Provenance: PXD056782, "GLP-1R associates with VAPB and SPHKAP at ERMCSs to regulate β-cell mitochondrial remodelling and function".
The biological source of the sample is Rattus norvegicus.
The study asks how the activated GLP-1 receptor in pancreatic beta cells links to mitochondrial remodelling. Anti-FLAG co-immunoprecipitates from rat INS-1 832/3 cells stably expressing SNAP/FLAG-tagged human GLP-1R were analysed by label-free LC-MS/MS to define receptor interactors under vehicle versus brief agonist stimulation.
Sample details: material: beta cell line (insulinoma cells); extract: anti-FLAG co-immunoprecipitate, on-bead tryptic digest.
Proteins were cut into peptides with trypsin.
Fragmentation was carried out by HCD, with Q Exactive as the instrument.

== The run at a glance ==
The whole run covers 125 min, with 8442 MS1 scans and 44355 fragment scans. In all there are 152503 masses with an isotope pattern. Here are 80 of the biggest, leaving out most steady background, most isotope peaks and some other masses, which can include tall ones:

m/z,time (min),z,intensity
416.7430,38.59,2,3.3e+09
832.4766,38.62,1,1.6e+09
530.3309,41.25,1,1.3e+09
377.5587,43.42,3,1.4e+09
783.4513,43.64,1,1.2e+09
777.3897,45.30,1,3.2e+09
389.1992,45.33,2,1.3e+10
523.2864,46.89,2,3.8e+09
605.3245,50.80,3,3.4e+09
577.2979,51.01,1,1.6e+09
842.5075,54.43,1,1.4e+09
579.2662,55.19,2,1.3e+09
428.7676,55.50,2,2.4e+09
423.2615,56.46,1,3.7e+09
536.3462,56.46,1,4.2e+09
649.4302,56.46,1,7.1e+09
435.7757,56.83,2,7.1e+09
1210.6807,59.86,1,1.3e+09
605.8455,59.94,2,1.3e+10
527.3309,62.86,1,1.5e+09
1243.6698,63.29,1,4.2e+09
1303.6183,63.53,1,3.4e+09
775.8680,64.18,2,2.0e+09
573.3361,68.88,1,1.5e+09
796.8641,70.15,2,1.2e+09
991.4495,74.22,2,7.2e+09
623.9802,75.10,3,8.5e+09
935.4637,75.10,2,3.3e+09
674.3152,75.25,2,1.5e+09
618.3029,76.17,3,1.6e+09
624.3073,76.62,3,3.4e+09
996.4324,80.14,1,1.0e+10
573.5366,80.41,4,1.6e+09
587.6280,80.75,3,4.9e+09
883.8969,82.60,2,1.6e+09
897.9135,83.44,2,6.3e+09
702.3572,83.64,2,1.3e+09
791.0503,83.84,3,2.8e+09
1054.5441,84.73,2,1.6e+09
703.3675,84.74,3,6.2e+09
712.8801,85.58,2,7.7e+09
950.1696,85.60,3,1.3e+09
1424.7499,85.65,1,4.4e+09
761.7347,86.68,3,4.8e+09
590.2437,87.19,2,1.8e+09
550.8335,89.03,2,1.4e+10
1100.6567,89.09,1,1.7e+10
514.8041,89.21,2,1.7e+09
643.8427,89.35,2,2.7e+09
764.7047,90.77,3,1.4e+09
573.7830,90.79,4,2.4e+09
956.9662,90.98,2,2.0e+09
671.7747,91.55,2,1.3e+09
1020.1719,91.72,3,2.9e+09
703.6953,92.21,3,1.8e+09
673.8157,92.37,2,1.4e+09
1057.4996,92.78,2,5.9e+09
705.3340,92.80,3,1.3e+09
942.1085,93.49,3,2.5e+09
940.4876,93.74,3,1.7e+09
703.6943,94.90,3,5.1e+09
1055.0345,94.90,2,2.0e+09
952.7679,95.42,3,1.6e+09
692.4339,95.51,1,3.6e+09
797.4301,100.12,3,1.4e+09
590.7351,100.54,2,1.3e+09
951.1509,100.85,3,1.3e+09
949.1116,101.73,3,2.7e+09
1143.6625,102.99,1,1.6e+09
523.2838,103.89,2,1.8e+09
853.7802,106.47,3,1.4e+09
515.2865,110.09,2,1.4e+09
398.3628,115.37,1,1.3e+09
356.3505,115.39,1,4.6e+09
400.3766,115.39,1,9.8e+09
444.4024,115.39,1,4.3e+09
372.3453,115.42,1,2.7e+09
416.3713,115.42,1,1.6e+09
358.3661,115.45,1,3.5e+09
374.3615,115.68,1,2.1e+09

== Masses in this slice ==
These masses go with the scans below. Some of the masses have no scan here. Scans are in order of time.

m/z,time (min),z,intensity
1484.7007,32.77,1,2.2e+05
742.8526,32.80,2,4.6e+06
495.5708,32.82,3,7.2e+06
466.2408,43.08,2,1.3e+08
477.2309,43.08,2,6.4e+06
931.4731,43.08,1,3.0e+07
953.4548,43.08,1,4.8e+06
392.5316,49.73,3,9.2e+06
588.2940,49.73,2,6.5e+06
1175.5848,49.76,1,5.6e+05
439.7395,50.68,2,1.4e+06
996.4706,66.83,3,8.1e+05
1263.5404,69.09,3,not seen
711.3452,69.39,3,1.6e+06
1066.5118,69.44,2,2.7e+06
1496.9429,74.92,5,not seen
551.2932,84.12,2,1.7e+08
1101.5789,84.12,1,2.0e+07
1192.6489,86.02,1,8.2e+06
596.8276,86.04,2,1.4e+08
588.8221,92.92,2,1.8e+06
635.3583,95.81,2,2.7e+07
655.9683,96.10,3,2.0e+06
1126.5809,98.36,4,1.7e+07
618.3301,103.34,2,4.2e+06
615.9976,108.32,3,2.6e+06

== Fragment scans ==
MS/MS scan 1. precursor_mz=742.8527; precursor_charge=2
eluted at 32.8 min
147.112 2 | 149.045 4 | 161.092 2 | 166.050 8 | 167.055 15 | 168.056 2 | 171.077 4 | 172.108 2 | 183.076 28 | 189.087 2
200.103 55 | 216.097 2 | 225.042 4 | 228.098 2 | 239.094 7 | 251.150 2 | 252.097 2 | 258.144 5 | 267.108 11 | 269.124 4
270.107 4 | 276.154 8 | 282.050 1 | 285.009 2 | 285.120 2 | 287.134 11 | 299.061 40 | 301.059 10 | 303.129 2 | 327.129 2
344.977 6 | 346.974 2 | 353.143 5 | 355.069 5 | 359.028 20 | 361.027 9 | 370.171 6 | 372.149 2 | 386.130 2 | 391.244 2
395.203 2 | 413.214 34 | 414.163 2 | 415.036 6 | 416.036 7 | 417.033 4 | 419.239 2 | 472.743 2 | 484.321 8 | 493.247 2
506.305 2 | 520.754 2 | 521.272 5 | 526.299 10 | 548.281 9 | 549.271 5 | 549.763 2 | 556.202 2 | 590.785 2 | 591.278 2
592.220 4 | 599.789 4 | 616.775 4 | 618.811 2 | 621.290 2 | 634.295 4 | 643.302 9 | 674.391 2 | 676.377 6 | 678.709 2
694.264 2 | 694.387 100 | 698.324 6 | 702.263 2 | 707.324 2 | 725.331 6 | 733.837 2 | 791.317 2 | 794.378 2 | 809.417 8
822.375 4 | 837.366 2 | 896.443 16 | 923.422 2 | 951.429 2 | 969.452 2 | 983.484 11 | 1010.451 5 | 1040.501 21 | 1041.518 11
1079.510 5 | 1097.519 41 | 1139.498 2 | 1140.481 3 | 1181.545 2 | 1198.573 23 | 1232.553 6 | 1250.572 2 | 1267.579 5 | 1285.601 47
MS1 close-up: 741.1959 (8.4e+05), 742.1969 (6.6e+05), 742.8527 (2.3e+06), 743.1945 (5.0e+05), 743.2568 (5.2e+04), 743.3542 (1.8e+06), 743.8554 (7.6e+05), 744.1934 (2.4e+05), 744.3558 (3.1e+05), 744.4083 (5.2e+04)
Peptide: AQSTGGSSDPALHEK
Assignment confidence: 0.99
Lower-ranked matches: n/a
Assigned peaks:
y1: 147.112
internal ST-CO: 161.092
internal ST-H2O: 171.077
a2: 172.108
b2-NH3: 183.076
internal ST: 189.087
b2: 200.103
internal QS: 216.097
internal LH: 251.150
y2-H2O: 258.144
internal HE: 267.108
b3-H2O: 269.124
b3-NH3: 270.107
y2: 276.154
b3: 287.134
internal STGG: 303.129
b4-H2O: 370.171
y3-H2O: 395.203
y3: 413.214
internal PALH: 419.239
y10^2: 520.754
y4: 526.299
internal PALHE: 548.281
y11^2: 549.271
y12-H2O^2: 590.785
y12-NH3^2: 591.278
y12^2: 599.789
y13-H2O^2: 634.295
y13^2: 643.302
y6-H2O: 676.377
y6: 694.387
y14-H2O^2: 698.324
y14^2: 707.324
prec-H2O^2: 733.837
b9: 791.317
y7: 809.417
y8: 896.443
y9: 983.484
y10: 1040.501
y11-H2O: 1079.510
y11: 1097.519
y12-NH3: 1181.545
y12: 1198.573
y13-H2O: 1267.579
y13: 1285.601

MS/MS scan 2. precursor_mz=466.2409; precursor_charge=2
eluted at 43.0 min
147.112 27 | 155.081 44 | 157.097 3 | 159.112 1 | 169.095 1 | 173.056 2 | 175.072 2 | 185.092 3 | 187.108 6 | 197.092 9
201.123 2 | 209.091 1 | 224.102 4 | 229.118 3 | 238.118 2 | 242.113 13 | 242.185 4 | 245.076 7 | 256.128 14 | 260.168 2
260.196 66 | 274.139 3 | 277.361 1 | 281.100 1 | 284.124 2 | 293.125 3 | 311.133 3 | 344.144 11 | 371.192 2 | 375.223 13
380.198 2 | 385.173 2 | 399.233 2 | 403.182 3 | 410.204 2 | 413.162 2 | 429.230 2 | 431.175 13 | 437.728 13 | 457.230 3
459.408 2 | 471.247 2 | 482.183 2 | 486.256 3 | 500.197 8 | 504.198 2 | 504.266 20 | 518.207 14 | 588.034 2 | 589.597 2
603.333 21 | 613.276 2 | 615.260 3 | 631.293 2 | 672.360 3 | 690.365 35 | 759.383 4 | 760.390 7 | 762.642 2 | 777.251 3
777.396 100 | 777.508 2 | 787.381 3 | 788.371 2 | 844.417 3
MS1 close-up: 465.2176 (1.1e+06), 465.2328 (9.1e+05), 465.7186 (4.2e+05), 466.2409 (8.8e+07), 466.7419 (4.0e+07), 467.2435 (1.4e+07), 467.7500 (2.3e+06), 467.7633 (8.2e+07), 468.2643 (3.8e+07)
Peptide: GPSSVEDIK
Assignment confidence: 0.99
Lower-ranked matches: n/a
Assigned peaks:
y1: 147.112
b2: 155.081
internal PS-CO: 157.097
internal SV-CO: 159.112
internal SV-H2O: 169.095
internal SS: 175.072
internal PS: 185.092
internal SV: 187.108
internal VE-CO: 201.123
b3-H2O: 224.102
internal VE: 229.118
b3: 242.113
y2-H2O: 242.185
internal ED: 245.076
internal SSV-H2O: 256.128
y2: 260.196
internal SSV: 274.139
b4-H2O: 311.133
internal VED: 344.144
internal PSSV: 371.192
y3: 375.223
y7-H2O^2: 380.198
internal SSVE: 403.182
b5-H2O: 410.204
internal SVED: 431.175
y8^2: 437.728
prec-H2O^2: 457.230
y4-H2O: 486.256
y4: 504.266
y5: 603.333
internal PSSVED: 615.260
y6-H2O: 672.360
y6: 690.365
y7-H2O: 759.383
y7: 777.396

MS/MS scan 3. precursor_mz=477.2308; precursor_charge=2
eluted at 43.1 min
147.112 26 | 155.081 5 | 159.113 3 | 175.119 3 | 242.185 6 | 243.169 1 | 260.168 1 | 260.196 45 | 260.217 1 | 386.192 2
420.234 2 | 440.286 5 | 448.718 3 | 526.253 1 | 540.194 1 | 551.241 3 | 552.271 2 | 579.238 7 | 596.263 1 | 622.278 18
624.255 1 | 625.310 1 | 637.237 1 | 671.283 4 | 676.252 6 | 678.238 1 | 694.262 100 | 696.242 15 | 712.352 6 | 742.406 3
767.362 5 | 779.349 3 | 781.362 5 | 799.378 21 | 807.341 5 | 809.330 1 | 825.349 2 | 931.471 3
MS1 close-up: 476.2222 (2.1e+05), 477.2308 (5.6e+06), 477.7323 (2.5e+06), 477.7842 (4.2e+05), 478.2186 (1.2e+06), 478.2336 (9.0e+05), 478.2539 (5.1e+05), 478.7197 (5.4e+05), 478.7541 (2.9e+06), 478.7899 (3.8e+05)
Relative to scan 2, this peptide measures about 21.98 Da heavier. The peaks in common include scan 2's b2, y1 and y2. Shifted by that mass, divided by the ion's charge: that scan's y4 to 526.253, y5 to 625.310, y6 to 712.352, y7 to 799.378, y8^2 to 448.718.
Peptide: GPSSVEDIK with a sodium ion in place of a proton (+21.982 Da) (unlocalised)
Assignment confidence: 0.90
Lower-ranked matches: n/a
Assigned peaks:
y1: 147.112
b2: 155.081
y2-H2O: 242.185
y2-NH3: 243.169
y2: 260.196
y8^2: 448.718
y4: 526.253
y5: 625.310
internal PSSVED[Cation:Na]: 637.237
b7-H2O: 676.252
b7: 694.262
y6: 712.352
a8: 779.349
y7-H2O: 781.362
y7: 799.378
b8: 807.341

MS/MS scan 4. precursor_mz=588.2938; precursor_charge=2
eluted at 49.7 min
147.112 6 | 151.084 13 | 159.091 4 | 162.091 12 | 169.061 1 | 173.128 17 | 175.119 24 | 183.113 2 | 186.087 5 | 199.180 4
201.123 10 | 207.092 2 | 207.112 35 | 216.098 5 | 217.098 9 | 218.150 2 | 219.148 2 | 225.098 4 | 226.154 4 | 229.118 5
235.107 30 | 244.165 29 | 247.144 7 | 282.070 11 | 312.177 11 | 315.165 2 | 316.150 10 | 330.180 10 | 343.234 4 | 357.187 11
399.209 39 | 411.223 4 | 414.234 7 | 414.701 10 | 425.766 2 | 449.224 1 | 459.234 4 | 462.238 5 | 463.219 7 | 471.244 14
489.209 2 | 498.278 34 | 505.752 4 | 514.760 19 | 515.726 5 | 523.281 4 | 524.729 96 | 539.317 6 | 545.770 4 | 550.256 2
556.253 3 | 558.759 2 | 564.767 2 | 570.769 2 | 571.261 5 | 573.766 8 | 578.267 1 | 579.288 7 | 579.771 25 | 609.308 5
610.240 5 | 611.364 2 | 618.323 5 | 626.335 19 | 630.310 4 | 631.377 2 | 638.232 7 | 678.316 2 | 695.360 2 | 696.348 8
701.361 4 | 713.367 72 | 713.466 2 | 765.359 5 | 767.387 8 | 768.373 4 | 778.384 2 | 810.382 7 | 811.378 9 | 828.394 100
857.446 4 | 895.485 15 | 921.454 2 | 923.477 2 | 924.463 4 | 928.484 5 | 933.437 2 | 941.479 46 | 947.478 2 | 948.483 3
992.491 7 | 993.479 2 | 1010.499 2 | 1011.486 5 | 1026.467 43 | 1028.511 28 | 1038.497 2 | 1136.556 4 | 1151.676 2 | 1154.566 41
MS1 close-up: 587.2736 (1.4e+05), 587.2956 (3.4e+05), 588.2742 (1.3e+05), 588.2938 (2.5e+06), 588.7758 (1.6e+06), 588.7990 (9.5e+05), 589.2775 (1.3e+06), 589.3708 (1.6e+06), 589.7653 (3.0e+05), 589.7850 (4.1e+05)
Peptide: FSLDSQVSHR
Assignment confidence: 0.99
Lower-ranked matches: n/a
Assigned peaks:
internal SL-CO: 173.128
y1: 175.119
internal SL-H2O: 183.113
internal SL: 201.123
a2: 207.112
internal SQ: 216.098
b2-H2O: 217.098
internal SH: 225.098
internal LD: 229.118
b2: 235.107
y2: 312.177
internal SQV: 315.165
internal SLD: 316.150
b3-H2O: 330.180
y6^2: 357.187
y3: 399.209
y7^2: 414.701
y8-H2O^2: 462.238
b4: 463.219
y8^2: 471.244
y4: 498.278
y9-H2O^2: 505.752
y9^2: 514.760
b5: 550.256
prec-H2O^2: 579.288
y5-NH3: 609.308
y5: 626.335
y6-H2O: 695.360
y6-NH3: 696.348
y6: 713.367
y7-H2O: 810.382
y7: 828.394
y8-H2O: 923.477
y8: 941.479
y9-H2O: 1010.499
y9-NH3: 1011.486
y9: 1028.511

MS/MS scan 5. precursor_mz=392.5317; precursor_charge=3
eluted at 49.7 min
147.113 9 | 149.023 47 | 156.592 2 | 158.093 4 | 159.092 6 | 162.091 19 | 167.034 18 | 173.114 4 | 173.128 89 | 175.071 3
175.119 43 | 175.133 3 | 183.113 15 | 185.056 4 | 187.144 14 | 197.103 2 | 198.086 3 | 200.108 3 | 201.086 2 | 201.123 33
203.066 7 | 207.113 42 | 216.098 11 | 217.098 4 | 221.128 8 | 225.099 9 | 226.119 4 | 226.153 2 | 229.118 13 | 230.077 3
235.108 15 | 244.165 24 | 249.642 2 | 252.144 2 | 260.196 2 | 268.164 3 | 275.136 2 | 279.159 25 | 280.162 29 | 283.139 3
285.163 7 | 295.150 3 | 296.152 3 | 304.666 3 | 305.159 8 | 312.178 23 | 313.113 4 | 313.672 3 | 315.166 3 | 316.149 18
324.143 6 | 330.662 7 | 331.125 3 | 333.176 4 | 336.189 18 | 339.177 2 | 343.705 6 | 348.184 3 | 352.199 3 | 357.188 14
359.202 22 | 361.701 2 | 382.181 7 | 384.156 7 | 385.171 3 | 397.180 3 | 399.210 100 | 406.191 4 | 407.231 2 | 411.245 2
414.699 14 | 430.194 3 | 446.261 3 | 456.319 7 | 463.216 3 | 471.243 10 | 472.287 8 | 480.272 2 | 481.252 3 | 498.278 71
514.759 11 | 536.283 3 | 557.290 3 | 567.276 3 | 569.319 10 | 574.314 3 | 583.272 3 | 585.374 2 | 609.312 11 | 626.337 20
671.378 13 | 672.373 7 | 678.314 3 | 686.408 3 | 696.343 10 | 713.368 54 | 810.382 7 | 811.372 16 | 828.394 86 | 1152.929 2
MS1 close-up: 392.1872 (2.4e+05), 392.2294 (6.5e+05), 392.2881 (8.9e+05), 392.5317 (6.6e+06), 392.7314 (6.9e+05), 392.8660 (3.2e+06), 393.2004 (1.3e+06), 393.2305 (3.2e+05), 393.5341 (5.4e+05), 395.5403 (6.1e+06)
Same neutral mass as scan 4, in a different charge state and at about the same time. The peaks in common include that scan's y4, y5, y6, y6^2, y7, y7^2, y8^2 and y9^2.
Peptide: FSLDSQVSHR
Assignment confidence: 0.99
Lower-ranked matches: n/a
Assigned peaks:
y2^2: 156.592
y1-NH3: 158.093
internal SL-CO: 173.128
internal DS-CO: 175.071
y1: 175.119
internal SL-H2O: 183.113
internal DS-H2O: 185.056
internal SH-CO: 197.103
internal SQ-H2O: 198.086
y3^2: 200.108
internal SL: 201.123
internal DS: 203.066
a2: 207.113
internal SQ: 216.098
b2-H2O: 217.098
internal SH: 225.099
internal LD: 229.118
b2: 235.108
y4^2: 249.642
y2-NH3: 295.150
y5-H2O^2: 304.666
y5-NH3^2: 305.159
y2: 312.178
internal DSQ-H2O: 313.113
y5^2: 313.672
internal SQV: 315.166
internal SLD: 316.149
internal DSQ: 331.125
y6-H2O^2: 348.184
y6^2: 357.188
y3-NH3: 382.181
y3: 399.210
y7-NH3^2: 406.191
y7^2: 414.699
internal DSQV: 430.194
b4: 463.216
y8^2: 471.243
y4-H2O: 480.272
y4-NH3: 481.252
y4: 498.278
y9^2: 514.759
y5-NH3: 609.312
y5: 626.337
b6: 678.314
y6-NH3: 696.343
y6: 713.368
y7-H2O: 810.382
y7-NH3: 811.372
y7: 828.394

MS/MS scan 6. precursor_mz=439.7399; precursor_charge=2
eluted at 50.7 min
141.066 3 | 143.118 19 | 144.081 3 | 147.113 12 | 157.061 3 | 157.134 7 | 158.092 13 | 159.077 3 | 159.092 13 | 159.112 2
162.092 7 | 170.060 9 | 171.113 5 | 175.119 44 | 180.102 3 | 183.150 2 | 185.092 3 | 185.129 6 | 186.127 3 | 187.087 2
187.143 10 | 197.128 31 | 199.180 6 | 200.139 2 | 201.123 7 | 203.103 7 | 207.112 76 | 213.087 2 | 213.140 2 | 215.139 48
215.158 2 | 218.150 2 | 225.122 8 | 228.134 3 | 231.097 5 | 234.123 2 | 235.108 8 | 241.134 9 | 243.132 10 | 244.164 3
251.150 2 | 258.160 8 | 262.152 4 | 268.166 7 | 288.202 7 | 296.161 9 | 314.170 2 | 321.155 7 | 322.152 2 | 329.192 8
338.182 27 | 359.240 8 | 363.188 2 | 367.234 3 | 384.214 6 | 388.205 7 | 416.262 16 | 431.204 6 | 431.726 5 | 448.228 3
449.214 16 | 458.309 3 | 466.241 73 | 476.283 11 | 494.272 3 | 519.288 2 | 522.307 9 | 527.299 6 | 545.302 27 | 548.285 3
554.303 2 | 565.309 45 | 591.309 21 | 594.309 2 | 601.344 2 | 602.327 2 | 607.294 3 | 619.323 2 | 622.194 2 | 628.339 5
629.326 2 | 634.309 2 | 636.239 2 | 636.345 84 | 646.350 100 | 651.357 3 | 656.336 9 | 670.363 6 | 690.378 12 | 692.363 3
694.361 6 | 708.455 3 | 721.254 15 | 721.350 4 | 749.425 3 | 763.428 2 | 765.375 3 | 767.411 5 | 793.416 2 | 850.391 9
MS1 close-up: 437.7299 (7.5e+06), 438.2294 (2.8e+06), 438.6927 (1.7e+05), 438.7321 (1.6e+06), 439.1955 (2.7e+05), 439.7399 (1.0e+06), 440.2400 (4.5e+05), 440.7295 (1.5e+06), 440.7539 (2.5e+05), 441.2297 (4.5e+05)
Peptide: ELAVQYR
Assignment confidence: 0.99
Lower-ranked matches: n/a
Assigned peaks:
y1-NH3: 158.092
y1: 175.119
a2: 215.139
b2-H2O: 225.122
b2: 243.132
b3-H2O: 296.161
b3: 314.170
y2-NH3: 321.155
y2: 338.182
y3-H2O: 448.228
y3-NH3: 449.214
y3: 466.241
y4-NH3: 548.285
y4: 565.309
y5-NH3: 619.323
y5: 636.345
y6: 749.425

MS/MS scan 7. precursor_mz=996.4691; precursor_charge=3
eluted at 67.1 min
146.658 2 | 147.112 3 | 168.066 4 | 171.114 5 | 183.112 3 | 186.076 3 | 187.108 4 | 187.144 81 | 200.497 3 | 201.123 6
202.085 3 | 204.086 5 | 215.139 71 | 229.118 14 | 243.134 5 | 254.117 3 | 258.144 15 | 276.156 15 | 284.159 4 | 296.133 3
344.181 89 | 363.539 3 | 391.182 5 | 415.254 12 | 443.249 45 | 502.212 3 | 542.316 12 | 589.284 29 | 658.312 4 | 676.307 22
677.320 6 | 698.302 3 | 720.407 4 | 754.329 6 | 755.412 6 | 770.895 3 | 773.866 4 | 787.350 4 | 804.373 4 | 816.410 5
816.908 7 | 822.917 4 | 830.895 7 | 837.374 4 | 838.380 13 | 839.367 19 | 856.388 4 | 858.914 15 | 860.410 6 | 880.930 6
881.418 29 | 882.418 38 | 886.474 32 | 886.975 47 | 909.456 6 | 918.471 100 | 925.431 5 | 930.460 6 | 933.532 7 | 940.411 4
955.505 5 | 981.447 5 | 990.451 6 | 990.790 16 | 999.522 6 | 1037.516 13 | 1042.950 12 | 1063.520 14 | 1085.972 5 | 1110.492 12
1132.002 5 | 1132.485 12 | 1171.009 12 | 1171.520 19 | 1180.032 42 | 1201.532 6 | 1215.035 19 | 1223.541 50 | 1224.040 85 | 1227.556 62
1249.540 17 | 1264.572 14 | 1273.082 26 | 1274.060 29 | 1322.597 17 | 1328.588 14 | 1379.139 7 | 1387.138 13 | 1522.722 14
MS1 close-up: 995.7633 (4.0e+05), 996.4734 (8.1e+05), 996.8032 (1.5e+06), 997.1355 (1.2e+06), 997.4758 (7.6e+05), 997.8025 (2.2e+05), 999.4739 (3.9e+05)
Peptide: unknown

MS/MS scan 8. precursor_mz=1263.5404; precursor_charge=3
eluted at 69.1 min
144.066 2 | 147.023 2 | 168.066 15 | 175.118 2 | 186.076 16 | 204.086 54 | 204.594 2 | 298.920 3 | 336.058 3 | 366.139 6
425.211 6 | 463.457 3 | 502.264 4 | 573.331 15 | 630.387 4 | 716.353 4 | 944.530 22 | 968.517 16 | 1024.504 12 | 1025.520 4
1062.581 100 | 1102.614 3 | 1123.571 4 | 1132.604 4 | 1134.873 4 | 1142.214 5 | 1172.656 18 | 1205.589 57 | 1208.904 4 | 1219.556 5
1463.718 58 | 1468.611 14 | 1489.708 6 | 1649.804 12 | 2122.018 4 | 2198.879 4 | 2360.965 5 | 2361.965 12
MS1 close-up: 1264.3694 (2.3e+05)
Peptide: unidentified

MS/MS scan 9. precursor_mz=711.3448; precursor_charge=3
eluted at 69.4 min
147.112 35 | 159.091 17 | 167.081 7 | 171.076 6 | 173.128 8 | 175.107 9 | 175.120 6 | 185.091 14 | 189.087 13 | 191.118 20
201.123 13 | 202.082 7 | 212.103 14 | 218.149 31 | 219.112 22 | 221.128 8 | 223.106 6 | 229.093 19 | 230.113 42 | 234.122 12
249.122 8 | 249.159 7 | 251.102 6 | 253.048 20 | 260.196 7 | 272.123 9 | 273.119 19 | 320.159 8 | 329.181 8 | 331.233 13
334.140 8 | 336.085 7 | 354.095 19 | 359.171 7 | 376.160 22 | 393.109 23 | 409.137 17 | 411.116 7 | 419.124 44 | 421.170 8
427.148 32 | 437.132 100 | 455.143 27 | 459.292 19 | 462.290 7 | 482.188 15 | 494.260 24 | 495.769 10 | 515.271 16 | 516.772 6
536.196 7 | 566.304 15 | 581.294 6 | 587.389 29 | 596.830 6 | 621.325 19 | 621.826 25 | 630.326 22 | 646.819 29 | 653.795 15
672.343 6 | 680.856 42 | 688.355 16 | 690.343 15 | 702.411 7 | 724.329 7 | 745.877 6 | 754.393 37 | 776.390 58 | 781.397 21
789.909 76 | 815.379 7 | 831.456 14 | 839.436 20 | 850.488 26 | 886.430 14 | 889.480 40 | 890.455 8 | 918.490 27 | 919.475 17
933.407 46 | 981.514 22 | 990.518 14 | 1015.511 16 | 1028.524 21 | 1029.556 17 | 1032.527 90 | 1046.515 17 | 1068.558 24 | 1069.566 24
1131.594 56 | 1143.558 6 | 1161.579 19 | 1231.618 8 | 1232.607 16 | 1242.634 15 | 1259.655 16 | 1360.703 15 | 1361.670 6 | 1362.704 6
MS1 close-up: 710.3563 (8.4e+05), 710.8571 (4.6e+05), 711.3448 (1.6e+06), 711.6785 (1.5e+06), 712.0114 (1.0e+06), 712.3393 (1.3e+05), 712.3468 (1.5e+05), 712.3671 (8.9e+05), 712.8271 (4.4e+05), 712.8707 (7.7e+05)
Peptide: TC[Trioxidation]TTVAFTQVNSEDKGALAK
Assignment confidence: 0.90
Lower-ranked matches: n/a
Assigned peaks:
y1: 147.112
internal AF-CO: 191.118
y2-NH3: 201.123
internal NS: 202.082
internal TQ-H2O: 212.103
y2: 218.149
internal AF: 219.112
internal FT-CO: 221.128
internal TQ: 230.113
internal FT: 249.122
b2: 253.048
internal AFT: 320.159
internal TQV: 329.181
y3: 331.233
b3-H2O: 336.085
b3: 354.095
a4: 427.148
b4-H2O: 437.132
b4: 455.143
y5: 459.292
y10^2: 516.772
b5-H2O: 536.196
y11^2: 566.304
y6: 587.389
y12-H2O^2: 621.325
y12-NH3^2: 621.826
y12^2: 630.326
y13-NH3^2: 672.343
y13^2: 680.856
y7: 702.411
y14-NH3^2: 745.877
y14^2: 754.393
y15-NH3^2: 781.397
y15^2: 789.909
y8: 831.456
y16^2: 839.436
y9: 918.490
y10-NH3: 1015.511
y10: 1032.527
y11: 1131.594
y12-NH3: 1242.634
y12: 1259.655
y13: 1360.703

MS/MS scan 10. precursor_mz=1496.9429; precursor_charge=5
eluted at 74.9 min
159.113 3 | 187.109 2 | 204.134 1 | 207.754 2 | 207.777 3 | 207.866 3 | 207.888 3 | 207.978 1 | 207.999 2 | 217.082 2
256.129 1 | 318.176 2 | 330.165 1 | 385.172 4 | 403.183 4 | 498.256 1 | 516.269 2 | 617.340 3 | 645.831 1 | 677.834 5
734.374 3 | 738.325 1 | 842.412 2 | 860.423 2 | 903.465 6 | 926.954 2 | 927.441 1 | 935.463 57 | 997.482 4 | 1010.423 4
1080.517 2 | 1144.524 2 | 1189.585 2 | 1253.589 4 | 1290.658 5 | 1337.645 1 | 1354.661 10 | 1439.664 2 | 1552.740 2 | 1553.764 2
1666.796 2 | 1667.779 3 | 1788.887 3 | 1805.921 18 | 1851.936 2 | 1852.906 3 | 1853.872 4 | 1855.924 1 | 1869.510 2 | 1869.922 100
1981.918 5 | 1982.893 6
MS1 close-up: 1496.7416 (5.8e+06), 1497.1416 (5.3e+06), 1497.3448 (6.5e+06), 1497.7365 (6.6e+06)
Peptide: unidentified

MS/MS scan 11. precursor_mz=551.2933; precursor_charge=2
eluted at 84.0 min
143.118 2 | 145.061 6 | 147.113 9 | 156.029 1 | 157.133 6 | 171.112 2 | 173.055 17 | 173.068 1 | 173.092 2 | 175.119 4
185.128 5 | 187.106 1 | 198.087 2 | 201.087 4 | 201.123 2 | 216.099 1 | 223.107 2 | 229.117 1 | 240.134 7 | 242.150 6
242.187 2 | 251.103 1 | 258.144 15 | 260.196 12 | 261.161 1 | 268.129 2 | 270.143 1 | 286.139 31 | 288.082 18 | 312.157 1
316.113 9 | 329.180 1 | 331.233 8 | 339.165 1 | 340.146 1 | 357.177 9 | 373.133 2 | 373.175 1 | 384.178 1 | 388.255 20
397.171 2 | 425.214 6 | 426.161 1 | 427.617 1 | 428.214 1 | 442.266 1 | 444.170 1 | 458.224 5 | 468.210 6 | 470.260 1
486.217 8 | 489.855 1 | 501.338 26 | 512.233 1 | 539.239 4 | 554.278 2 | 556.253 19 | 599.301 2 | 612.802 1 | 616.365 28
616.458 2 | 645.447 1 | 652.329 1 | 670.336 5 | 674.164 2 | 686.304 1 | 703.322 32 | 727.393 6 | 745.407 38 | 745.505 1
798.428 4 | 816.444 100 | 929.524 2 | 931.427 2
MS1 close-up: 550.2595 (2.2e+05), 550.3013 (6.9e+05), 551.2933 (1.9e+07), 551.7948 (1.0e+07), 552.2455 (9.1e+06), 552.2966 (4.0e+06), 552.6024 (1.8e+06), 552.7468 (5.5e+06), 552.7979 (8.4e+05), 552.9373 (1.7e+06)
Peptide: DGLAEDLGALK
Assignment confidence: 0.99
Lower-ranked matches: n/a
Assigned peaks:
internal GL-CO: 143.118
a2: 145.061
y1: 147.113
internal LA-CO: 157.133
internal GL: 171.112
b2: 173.055
internal AE-CO: 173.092
internal LA: 185.128
internal AE: 201.087
internal DL-CO: 201.123
internal DL: 229.117
internal GLA: 242.150
y2-H2O: 242.187
a3: 258.144
y2: 260.196
b3-H2O: 268.129
b3: 286.139
internal AED: 316.113
a4: 329.180
y3: 331.233
b4-H2O: 339.165
b4: 357.177
y4: 388.255
a5: 458.224
b5-H2O: 468.210
b5: 486.217
y5: 501.338
y6: 616.365
y7-H2O: 727.393
y7: 745.407
y8-H2O: 798.428
y8: 816.444
y9: 929.524
Likely co-fragmented peptide: DGDLFMSYR (2+, m/z 552.25): y1 175.119, b3 288.082, y3 425.214, y4 556.253, y5 703.322, y7 931.427

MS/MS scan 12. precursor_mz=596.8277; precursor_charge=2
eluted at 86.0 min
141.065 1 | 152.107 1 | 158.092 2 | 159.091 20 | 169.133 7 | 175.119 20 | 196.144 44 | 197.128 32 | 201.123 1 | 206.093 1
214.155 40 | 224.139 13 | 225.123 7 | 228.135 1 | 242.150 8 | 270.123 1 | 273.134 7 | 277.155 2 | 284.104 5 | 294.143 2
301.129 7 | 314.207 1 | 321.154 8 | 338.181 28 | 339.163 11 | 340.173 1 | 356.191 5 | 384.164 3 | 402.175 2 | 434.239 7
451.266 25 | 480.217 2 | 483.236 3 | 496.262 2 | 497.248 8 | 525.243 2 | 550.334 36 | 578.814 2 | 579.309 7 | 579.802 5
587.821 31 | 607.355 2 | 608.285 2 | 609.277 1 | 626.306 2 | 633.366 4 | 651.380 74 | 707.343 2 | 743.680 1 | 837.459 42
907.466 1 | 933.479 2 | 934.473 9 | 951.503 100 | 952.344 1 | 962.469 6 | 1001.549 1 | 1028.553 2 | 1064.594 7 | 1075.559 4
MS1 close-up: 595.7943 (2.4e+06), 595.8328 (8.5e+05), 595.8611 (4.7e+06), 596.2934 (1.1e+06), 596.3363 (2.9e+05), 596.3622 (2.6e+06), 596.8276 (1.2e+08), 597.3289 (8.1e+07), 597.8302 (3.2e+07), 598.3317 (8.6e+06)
Peptide: QINWTVLYR
Assignment confidence: 0.99
Lower-ranked matches: n/a
Assigned peaks:
y1-NH3: 158.092
imm(W): 159.091
y1: 175.119
internal TV: 201.123
a2: 214.155
b2-H2O: 224.139
b2-NH3: 225.123
internal IN: 228.135
b2: 242.150
internal NW-CO: 273.134
internal LY: 277.155
internal NW: 301.129
internal TVL: 314.207
y2-NH3: 321.154
y2: 338.181
b3-NH3: 339.163
b3: 356.191
internal NWT-H2O: 384.164
internal NWT: 402.175
y3-NH3: 434.239
y3: 451.266
b4-NH3: 525.243
y4: 550.334
prec-H2O^2: 587.821
y5-H2O: 633.366
y5: 651.380
y6: 837.459
y7-NH3: 934.473
y7: 951.503
y8: 1064.594

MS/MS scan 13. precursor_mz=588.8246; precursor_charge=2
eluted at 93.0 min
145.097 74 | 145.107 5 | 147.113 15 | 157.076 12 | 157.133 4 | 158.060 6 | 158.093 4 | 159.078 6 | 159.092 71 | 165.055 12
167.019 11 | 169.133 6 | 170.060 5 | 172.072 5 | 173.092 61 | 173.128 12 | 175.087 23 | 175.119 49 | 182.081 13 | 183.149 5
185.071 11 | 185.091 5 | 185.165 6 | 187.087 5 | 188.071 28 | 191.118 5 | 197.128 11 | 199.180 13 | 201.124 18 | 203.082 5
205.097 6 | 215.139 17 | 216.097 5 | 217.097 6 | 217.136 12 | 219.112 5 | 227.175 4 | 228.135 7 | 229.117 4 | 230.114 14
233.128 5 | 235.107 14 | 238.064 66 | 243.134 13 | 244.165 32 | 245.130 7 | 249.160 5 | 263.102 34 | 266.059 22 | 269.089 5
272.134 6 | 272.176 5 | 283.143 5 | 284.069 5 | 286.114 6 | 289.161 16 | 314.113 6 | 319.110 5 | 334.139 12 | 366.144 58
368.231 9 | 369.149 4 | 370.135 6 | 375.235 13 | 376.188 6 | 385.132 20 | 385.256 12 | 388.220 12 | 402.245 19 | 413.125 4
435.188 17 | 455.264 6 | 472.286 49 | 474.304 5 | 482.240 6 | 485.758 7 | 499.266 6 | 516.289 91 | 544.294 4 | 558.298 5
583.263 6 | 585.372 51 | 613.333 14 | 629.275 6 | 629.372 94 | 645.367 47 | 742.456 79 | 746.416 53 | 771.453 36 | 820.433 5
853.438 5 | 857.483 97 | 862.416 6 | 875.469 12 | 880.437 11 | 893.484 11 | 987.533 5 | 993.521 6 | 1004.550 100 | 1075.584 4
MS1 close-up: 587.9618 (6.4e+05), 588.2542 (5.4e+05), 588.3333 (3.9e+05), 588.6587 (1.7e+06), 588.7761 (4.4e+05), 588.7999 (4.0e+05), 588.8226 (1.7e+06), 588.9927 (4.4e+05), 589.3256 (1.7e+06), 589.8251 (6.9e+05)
Peptide: TAFDLLNLNR
Assignment confidence: 0.99
Lower-ranked matches: n/a
Assigned peaks:
a2: 145.097
y1-NH3: 158.093
b2: 173.092
y1: 175.119
y2-NH3: 272.134
y2: 289.161
internal AFD: 334.139
internal FDL: 376.188
y3: 402.245
b4: 435.188
internal LNLN: 455.264
y4-NH3: 499.266
y4: 516.289
y5: 629.372
y6: 742.456
y7: 857.483
y8-NH3: 987.533
y8: 1004.550
y9: 1075.584

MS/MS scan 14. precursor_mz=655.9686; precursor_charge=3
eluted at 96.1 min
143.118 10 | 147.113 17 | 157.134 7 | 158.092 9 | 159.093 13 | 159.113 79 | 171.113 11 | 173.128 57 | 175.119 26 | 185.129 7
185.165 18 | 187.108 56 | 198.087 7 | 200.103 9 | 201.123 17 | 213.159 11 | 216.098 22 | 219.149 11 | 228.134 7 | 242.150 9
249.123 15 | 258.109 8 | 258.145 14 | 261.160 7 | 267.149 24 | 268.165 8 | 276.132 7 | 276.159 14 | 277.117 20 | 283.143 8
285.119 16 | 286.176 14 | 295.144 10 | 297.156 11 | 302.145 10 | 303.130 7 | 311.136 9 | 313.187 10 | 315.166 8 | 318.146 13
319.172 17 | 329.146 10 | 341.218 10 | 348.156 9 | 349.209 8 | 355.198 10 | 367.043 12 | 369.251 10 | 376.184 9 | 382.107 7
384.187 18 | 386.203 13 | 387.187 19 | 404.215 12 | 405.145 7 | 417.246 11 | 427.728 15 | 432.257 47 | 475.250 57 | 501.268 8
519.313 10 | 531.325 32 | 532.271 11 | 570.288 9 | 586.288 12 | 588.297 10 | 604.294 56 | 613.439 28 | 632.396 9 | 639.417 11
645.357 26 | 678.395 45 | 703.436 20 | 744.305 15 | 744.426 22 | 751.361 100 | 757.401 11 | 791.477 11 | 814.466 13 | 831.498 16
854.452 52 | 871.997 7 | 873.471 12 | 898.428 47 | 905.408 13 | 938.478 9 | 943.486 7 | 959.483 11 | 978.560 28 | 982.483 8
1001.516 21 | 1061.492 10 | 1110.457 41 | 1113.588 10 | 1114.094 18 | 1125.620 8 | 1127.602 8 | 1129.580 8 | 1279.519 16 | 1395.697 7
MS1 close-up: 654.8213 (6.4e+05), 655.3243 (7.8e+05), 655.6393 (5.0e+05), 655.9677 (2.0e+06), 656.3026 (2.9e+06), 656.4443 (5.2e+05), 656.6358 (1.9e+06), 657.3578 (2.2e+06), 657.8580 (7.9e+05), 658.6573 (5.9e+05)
Peptide: SVVSQSVCDYFFEAQEK
Assignment confidence: 0.99
Lower-ranked matches: n/a
Assigned peaks:
y1: 147.113
a2: 159.113
b2: 187.108
y2-H2O: 258.145
b3-H2O: 268.165
y2: 276.159
internal SQS-H2O: 285.119
b3: 286.176
internal VSQ-H2O: 297.156
internal SQS: 303.130
internal EAQ-H2O: 311.136
internal VSQ: 315.166
internal EAQ: 329.146
internal FEA: 348.156
b4-H2O: 355.198
y6^2: 376.184
internal CDY: 382.107
y3-H2O: 386.203
y3-NH3: 387.187
y3: 404.215
internal SVCD: 405.145
y4: 475.250
b5: 501.268
b6-H2O: 570.288
y5-H2O: 586.288
b6: 588.297
y5: 604.294
y6: 751.361
y7: 898.428
b9: 905.408
y8: 1061.492
y10: 1279.519

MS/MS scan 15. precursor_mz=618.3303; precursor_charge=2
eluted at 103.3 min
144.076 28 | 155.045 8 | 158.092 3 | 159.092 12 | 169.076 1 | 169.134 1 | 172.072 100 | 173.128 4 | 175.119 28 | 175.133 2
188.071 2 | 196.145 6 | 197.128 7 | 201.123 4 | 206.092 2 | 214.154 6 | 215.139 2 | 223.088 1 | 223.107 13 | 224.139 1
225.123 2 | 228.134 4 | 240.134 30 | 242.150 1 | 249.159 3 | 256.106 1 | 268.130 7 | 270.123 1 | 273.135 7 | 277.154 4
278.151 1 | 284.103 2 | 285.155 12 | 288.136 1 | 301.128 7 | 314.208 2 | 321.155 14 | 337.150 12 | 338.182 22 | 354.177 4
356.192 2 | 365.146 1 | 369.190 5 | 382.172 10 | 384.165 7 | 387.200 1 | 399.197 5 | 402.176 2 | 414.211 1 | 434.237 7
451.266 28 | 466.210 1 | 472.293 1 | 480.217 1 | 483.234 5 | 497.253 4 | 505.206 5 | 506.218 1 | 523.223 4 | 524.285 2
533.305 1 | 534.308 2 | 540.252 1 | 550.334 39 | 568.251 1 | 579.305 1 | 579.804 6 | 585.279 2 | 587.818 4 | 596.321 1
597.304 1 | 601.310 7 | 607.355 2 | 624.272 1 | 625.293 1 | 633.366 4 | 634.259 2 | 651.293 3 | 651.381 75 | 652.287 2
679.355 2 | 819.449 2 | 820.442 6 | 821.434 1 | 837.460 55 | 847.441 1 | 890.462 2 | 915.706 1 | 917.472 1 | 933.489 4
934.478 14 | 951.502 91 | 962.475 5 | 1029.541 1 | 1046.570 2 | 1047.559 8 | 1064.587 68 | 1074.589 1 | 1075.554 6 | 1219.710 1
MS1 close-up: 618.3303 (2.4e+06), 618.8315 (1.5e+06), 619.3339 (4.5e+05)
Compared with scan 12, the neutral mass is about 43.01 Da heavier. Shared peaks include scan 12's y1, y2, y3, y4, y5, y6, y7 and y8. Moved by the same mass: that scan's b2 to 285.155, b3 to 399.197.
Peptide: [Carbamyl]-QINWTVLYR
Assignment confidence: 0.85
Lower-ranked matches: none of these - 0.15
Assigned peaks:
a1: 144.076
y1-NH3: 158.092
imm(W): 159.092
b1: 172.072
internal TV-CO: 173.128
y1: 175.119
internal TV: 201.123
internal IN: 228.134
internal LY-CO: 249.159
b2-NH3: 268.130
internal WT-H2O: 270.123
internal NW-CO: 273.135
internal LY: 277.154
b2: 285.155
internal WT: 288.136
internal NW: 301.128
internal TVL: 314.208
y2-NH3: 321.155
y2: 338.182
internal WTV-H2O: 369.190
b3-NH3: 382.172
internal NWT-H2O: 384.165
internal WTV: 387.200
b3: 399.197
internal NWT: 402.176
internal INW: 414.211
y3-NH3: 434.237
y3: 451.266
y8-NH3^2: 524.285
y4-NH3: 533.305
y4: 550.334
b4-NH3: 568.251
b4: 585.279
y5-H2O: 633.366
y5: 651.381
y6-H2O: 819.449
y6: 837.460
y7-H2O: 933.489
y7-NH3: 934.478
y7: 951.502
y8-H2O: 1046.570
y8-NH3: 1047.559
y8: 1064.587

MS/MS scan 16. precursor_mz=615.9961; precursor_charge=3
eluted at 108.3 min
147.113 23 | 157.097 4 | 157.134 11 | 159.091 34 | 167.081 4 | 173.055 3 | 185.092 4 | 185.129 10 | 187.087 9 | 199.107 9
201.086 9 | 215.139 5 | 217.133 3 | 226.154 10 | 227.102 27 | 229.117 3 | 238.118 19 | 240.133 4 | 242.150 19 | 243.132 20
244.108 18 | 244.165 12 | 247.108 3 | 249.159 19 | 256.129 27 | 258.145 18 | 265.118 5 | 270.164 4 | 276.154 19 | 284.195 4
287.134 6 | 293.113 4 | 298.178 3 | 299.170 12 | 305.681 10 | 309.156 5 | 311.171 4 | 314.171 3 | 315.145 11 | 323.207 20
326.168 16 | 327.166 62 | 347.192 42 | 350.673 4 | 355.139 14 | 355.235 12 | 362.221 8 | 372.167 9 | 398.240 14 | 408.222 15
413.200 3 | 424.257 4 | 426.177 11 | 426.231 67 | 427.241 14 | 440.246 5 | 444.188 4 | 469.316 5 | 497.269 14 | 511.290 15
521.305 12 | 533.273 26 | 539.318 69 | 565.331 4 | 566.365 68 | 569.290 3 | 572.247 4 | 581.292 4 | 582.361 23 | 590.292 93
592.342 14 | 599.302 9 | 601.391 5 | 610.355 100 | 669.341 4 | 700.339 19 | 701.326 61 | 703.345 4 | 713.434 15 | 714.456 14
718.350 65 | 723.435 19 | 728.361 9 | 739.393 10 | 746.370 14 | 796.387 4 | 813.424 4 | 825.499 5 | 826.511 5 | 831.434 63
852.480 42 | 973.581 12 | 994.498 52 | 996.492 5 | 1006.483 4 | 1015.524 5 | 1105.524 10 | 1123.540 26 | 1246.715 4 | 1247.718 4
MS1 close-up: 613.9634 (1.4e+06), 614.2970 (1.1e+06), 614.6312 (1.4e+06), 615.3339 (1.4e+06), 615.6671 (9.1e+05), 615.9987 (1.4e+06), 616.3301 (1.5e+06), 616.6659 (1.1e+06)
Peptide: PSAAVLALEYLQGWAEK
Assignment confidence: 0.99
Lower-ranked matches: n/a
Assigned peaks:
y1: 147.113
a2: 157.097
internal LA-CO: 157.134
imm(W): 159.091
b2-H2O: 167.081
b2: 185.092
internal LA: 185.129
internal AE: 201.086
internal LE-CO: 215.139
b3-H2O: 238.118
internal LQ: 242.150
internal LE: 243.132
internal GW: 244.108
b3: 256.129
y2-H2O: 258.145
internal EY-CO: 265.118
y2: 276.154
internal AVL: 284.195
y5-NH3^2: 287.134
internal EY: 293.113
a4: 299.170
b4-H2O: 309.156
internal ALE: 314.171
internal GWA: 315.145
b4: 327.166
y3: 347.192
y6-H2O^2: 350.673
internal AAVL: 355.235
internal QGW: 372.167
a5: 398.240
b5-H2O: 408.222
b5: 426.231
internal GWAE: 444.188
b6-H2O: 521.305
y4: 533.273
b6: 539.318
a7: 582.361
y5: 590.292
b7-H2O: 592.342
b7: 610.355
y6-H2O: 700.339
y6-NH3: 701.326
y6: 718.350
b8: 723.435
y7-H2O: 813.424
y7: 831.434
b9: 852.480
y8: 994.498
y9-H2O: 1105.524
y9: 1123.540

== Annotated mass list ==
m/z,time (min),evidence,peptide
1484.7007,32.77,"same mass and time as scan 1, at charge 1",AQSTGGSSDPALHEK
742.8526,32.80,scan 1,AQSTGGSSDPALHEK
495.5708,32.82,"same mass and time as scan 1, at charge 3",AQSTGGSSDPALHEK
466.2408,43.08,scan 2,GPSSVEDIK
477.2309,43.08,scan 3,GPSSVEDIK with a sodium ion in place of a proton (+21.982 Da); the site is not settled
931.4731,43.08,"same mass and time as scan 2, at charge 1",GPSSVEDIK
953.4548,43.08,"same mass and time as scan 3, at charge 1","GPSSVEDIK and a sodium ion in place of a proton (+21.982 Da), position not fixed by the fragments"
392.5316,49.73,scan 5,FSLDSQVSHR
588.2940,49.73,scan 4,FSLDSQVSHR
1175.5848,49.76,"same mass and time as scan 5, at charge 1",FSLDSQVSHR
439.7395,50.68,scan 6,ELAVQYR
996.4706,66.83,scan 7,not assigned
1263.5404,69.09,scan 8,not assigned
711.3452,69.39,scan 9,TC[Trioxidation]TTVAFTQVNSEDKGALAK
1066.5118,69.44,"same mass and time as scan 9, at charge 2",TC[Trioxidation]TTVAFTQVNSEDKGALAK
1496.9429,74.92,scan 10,not assigned
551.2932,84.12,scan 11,DGLAEDLGALK
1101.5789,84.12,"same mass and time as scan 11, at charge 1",DGLAEDLGALK
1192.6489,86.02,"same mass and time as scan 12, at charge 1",QINWTVLYR
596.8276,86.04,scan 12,QINWTVLYR
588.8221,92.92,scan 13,TAFDLLNLNR
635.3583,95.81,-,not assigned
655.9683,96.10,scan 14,SVVSQSVCDYFFEAQEK
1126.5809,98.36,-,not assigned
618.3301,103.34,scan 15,[Carbamyl]-QINWTVLYR
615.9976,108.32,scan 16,PSAAVLALEYLQGWAEK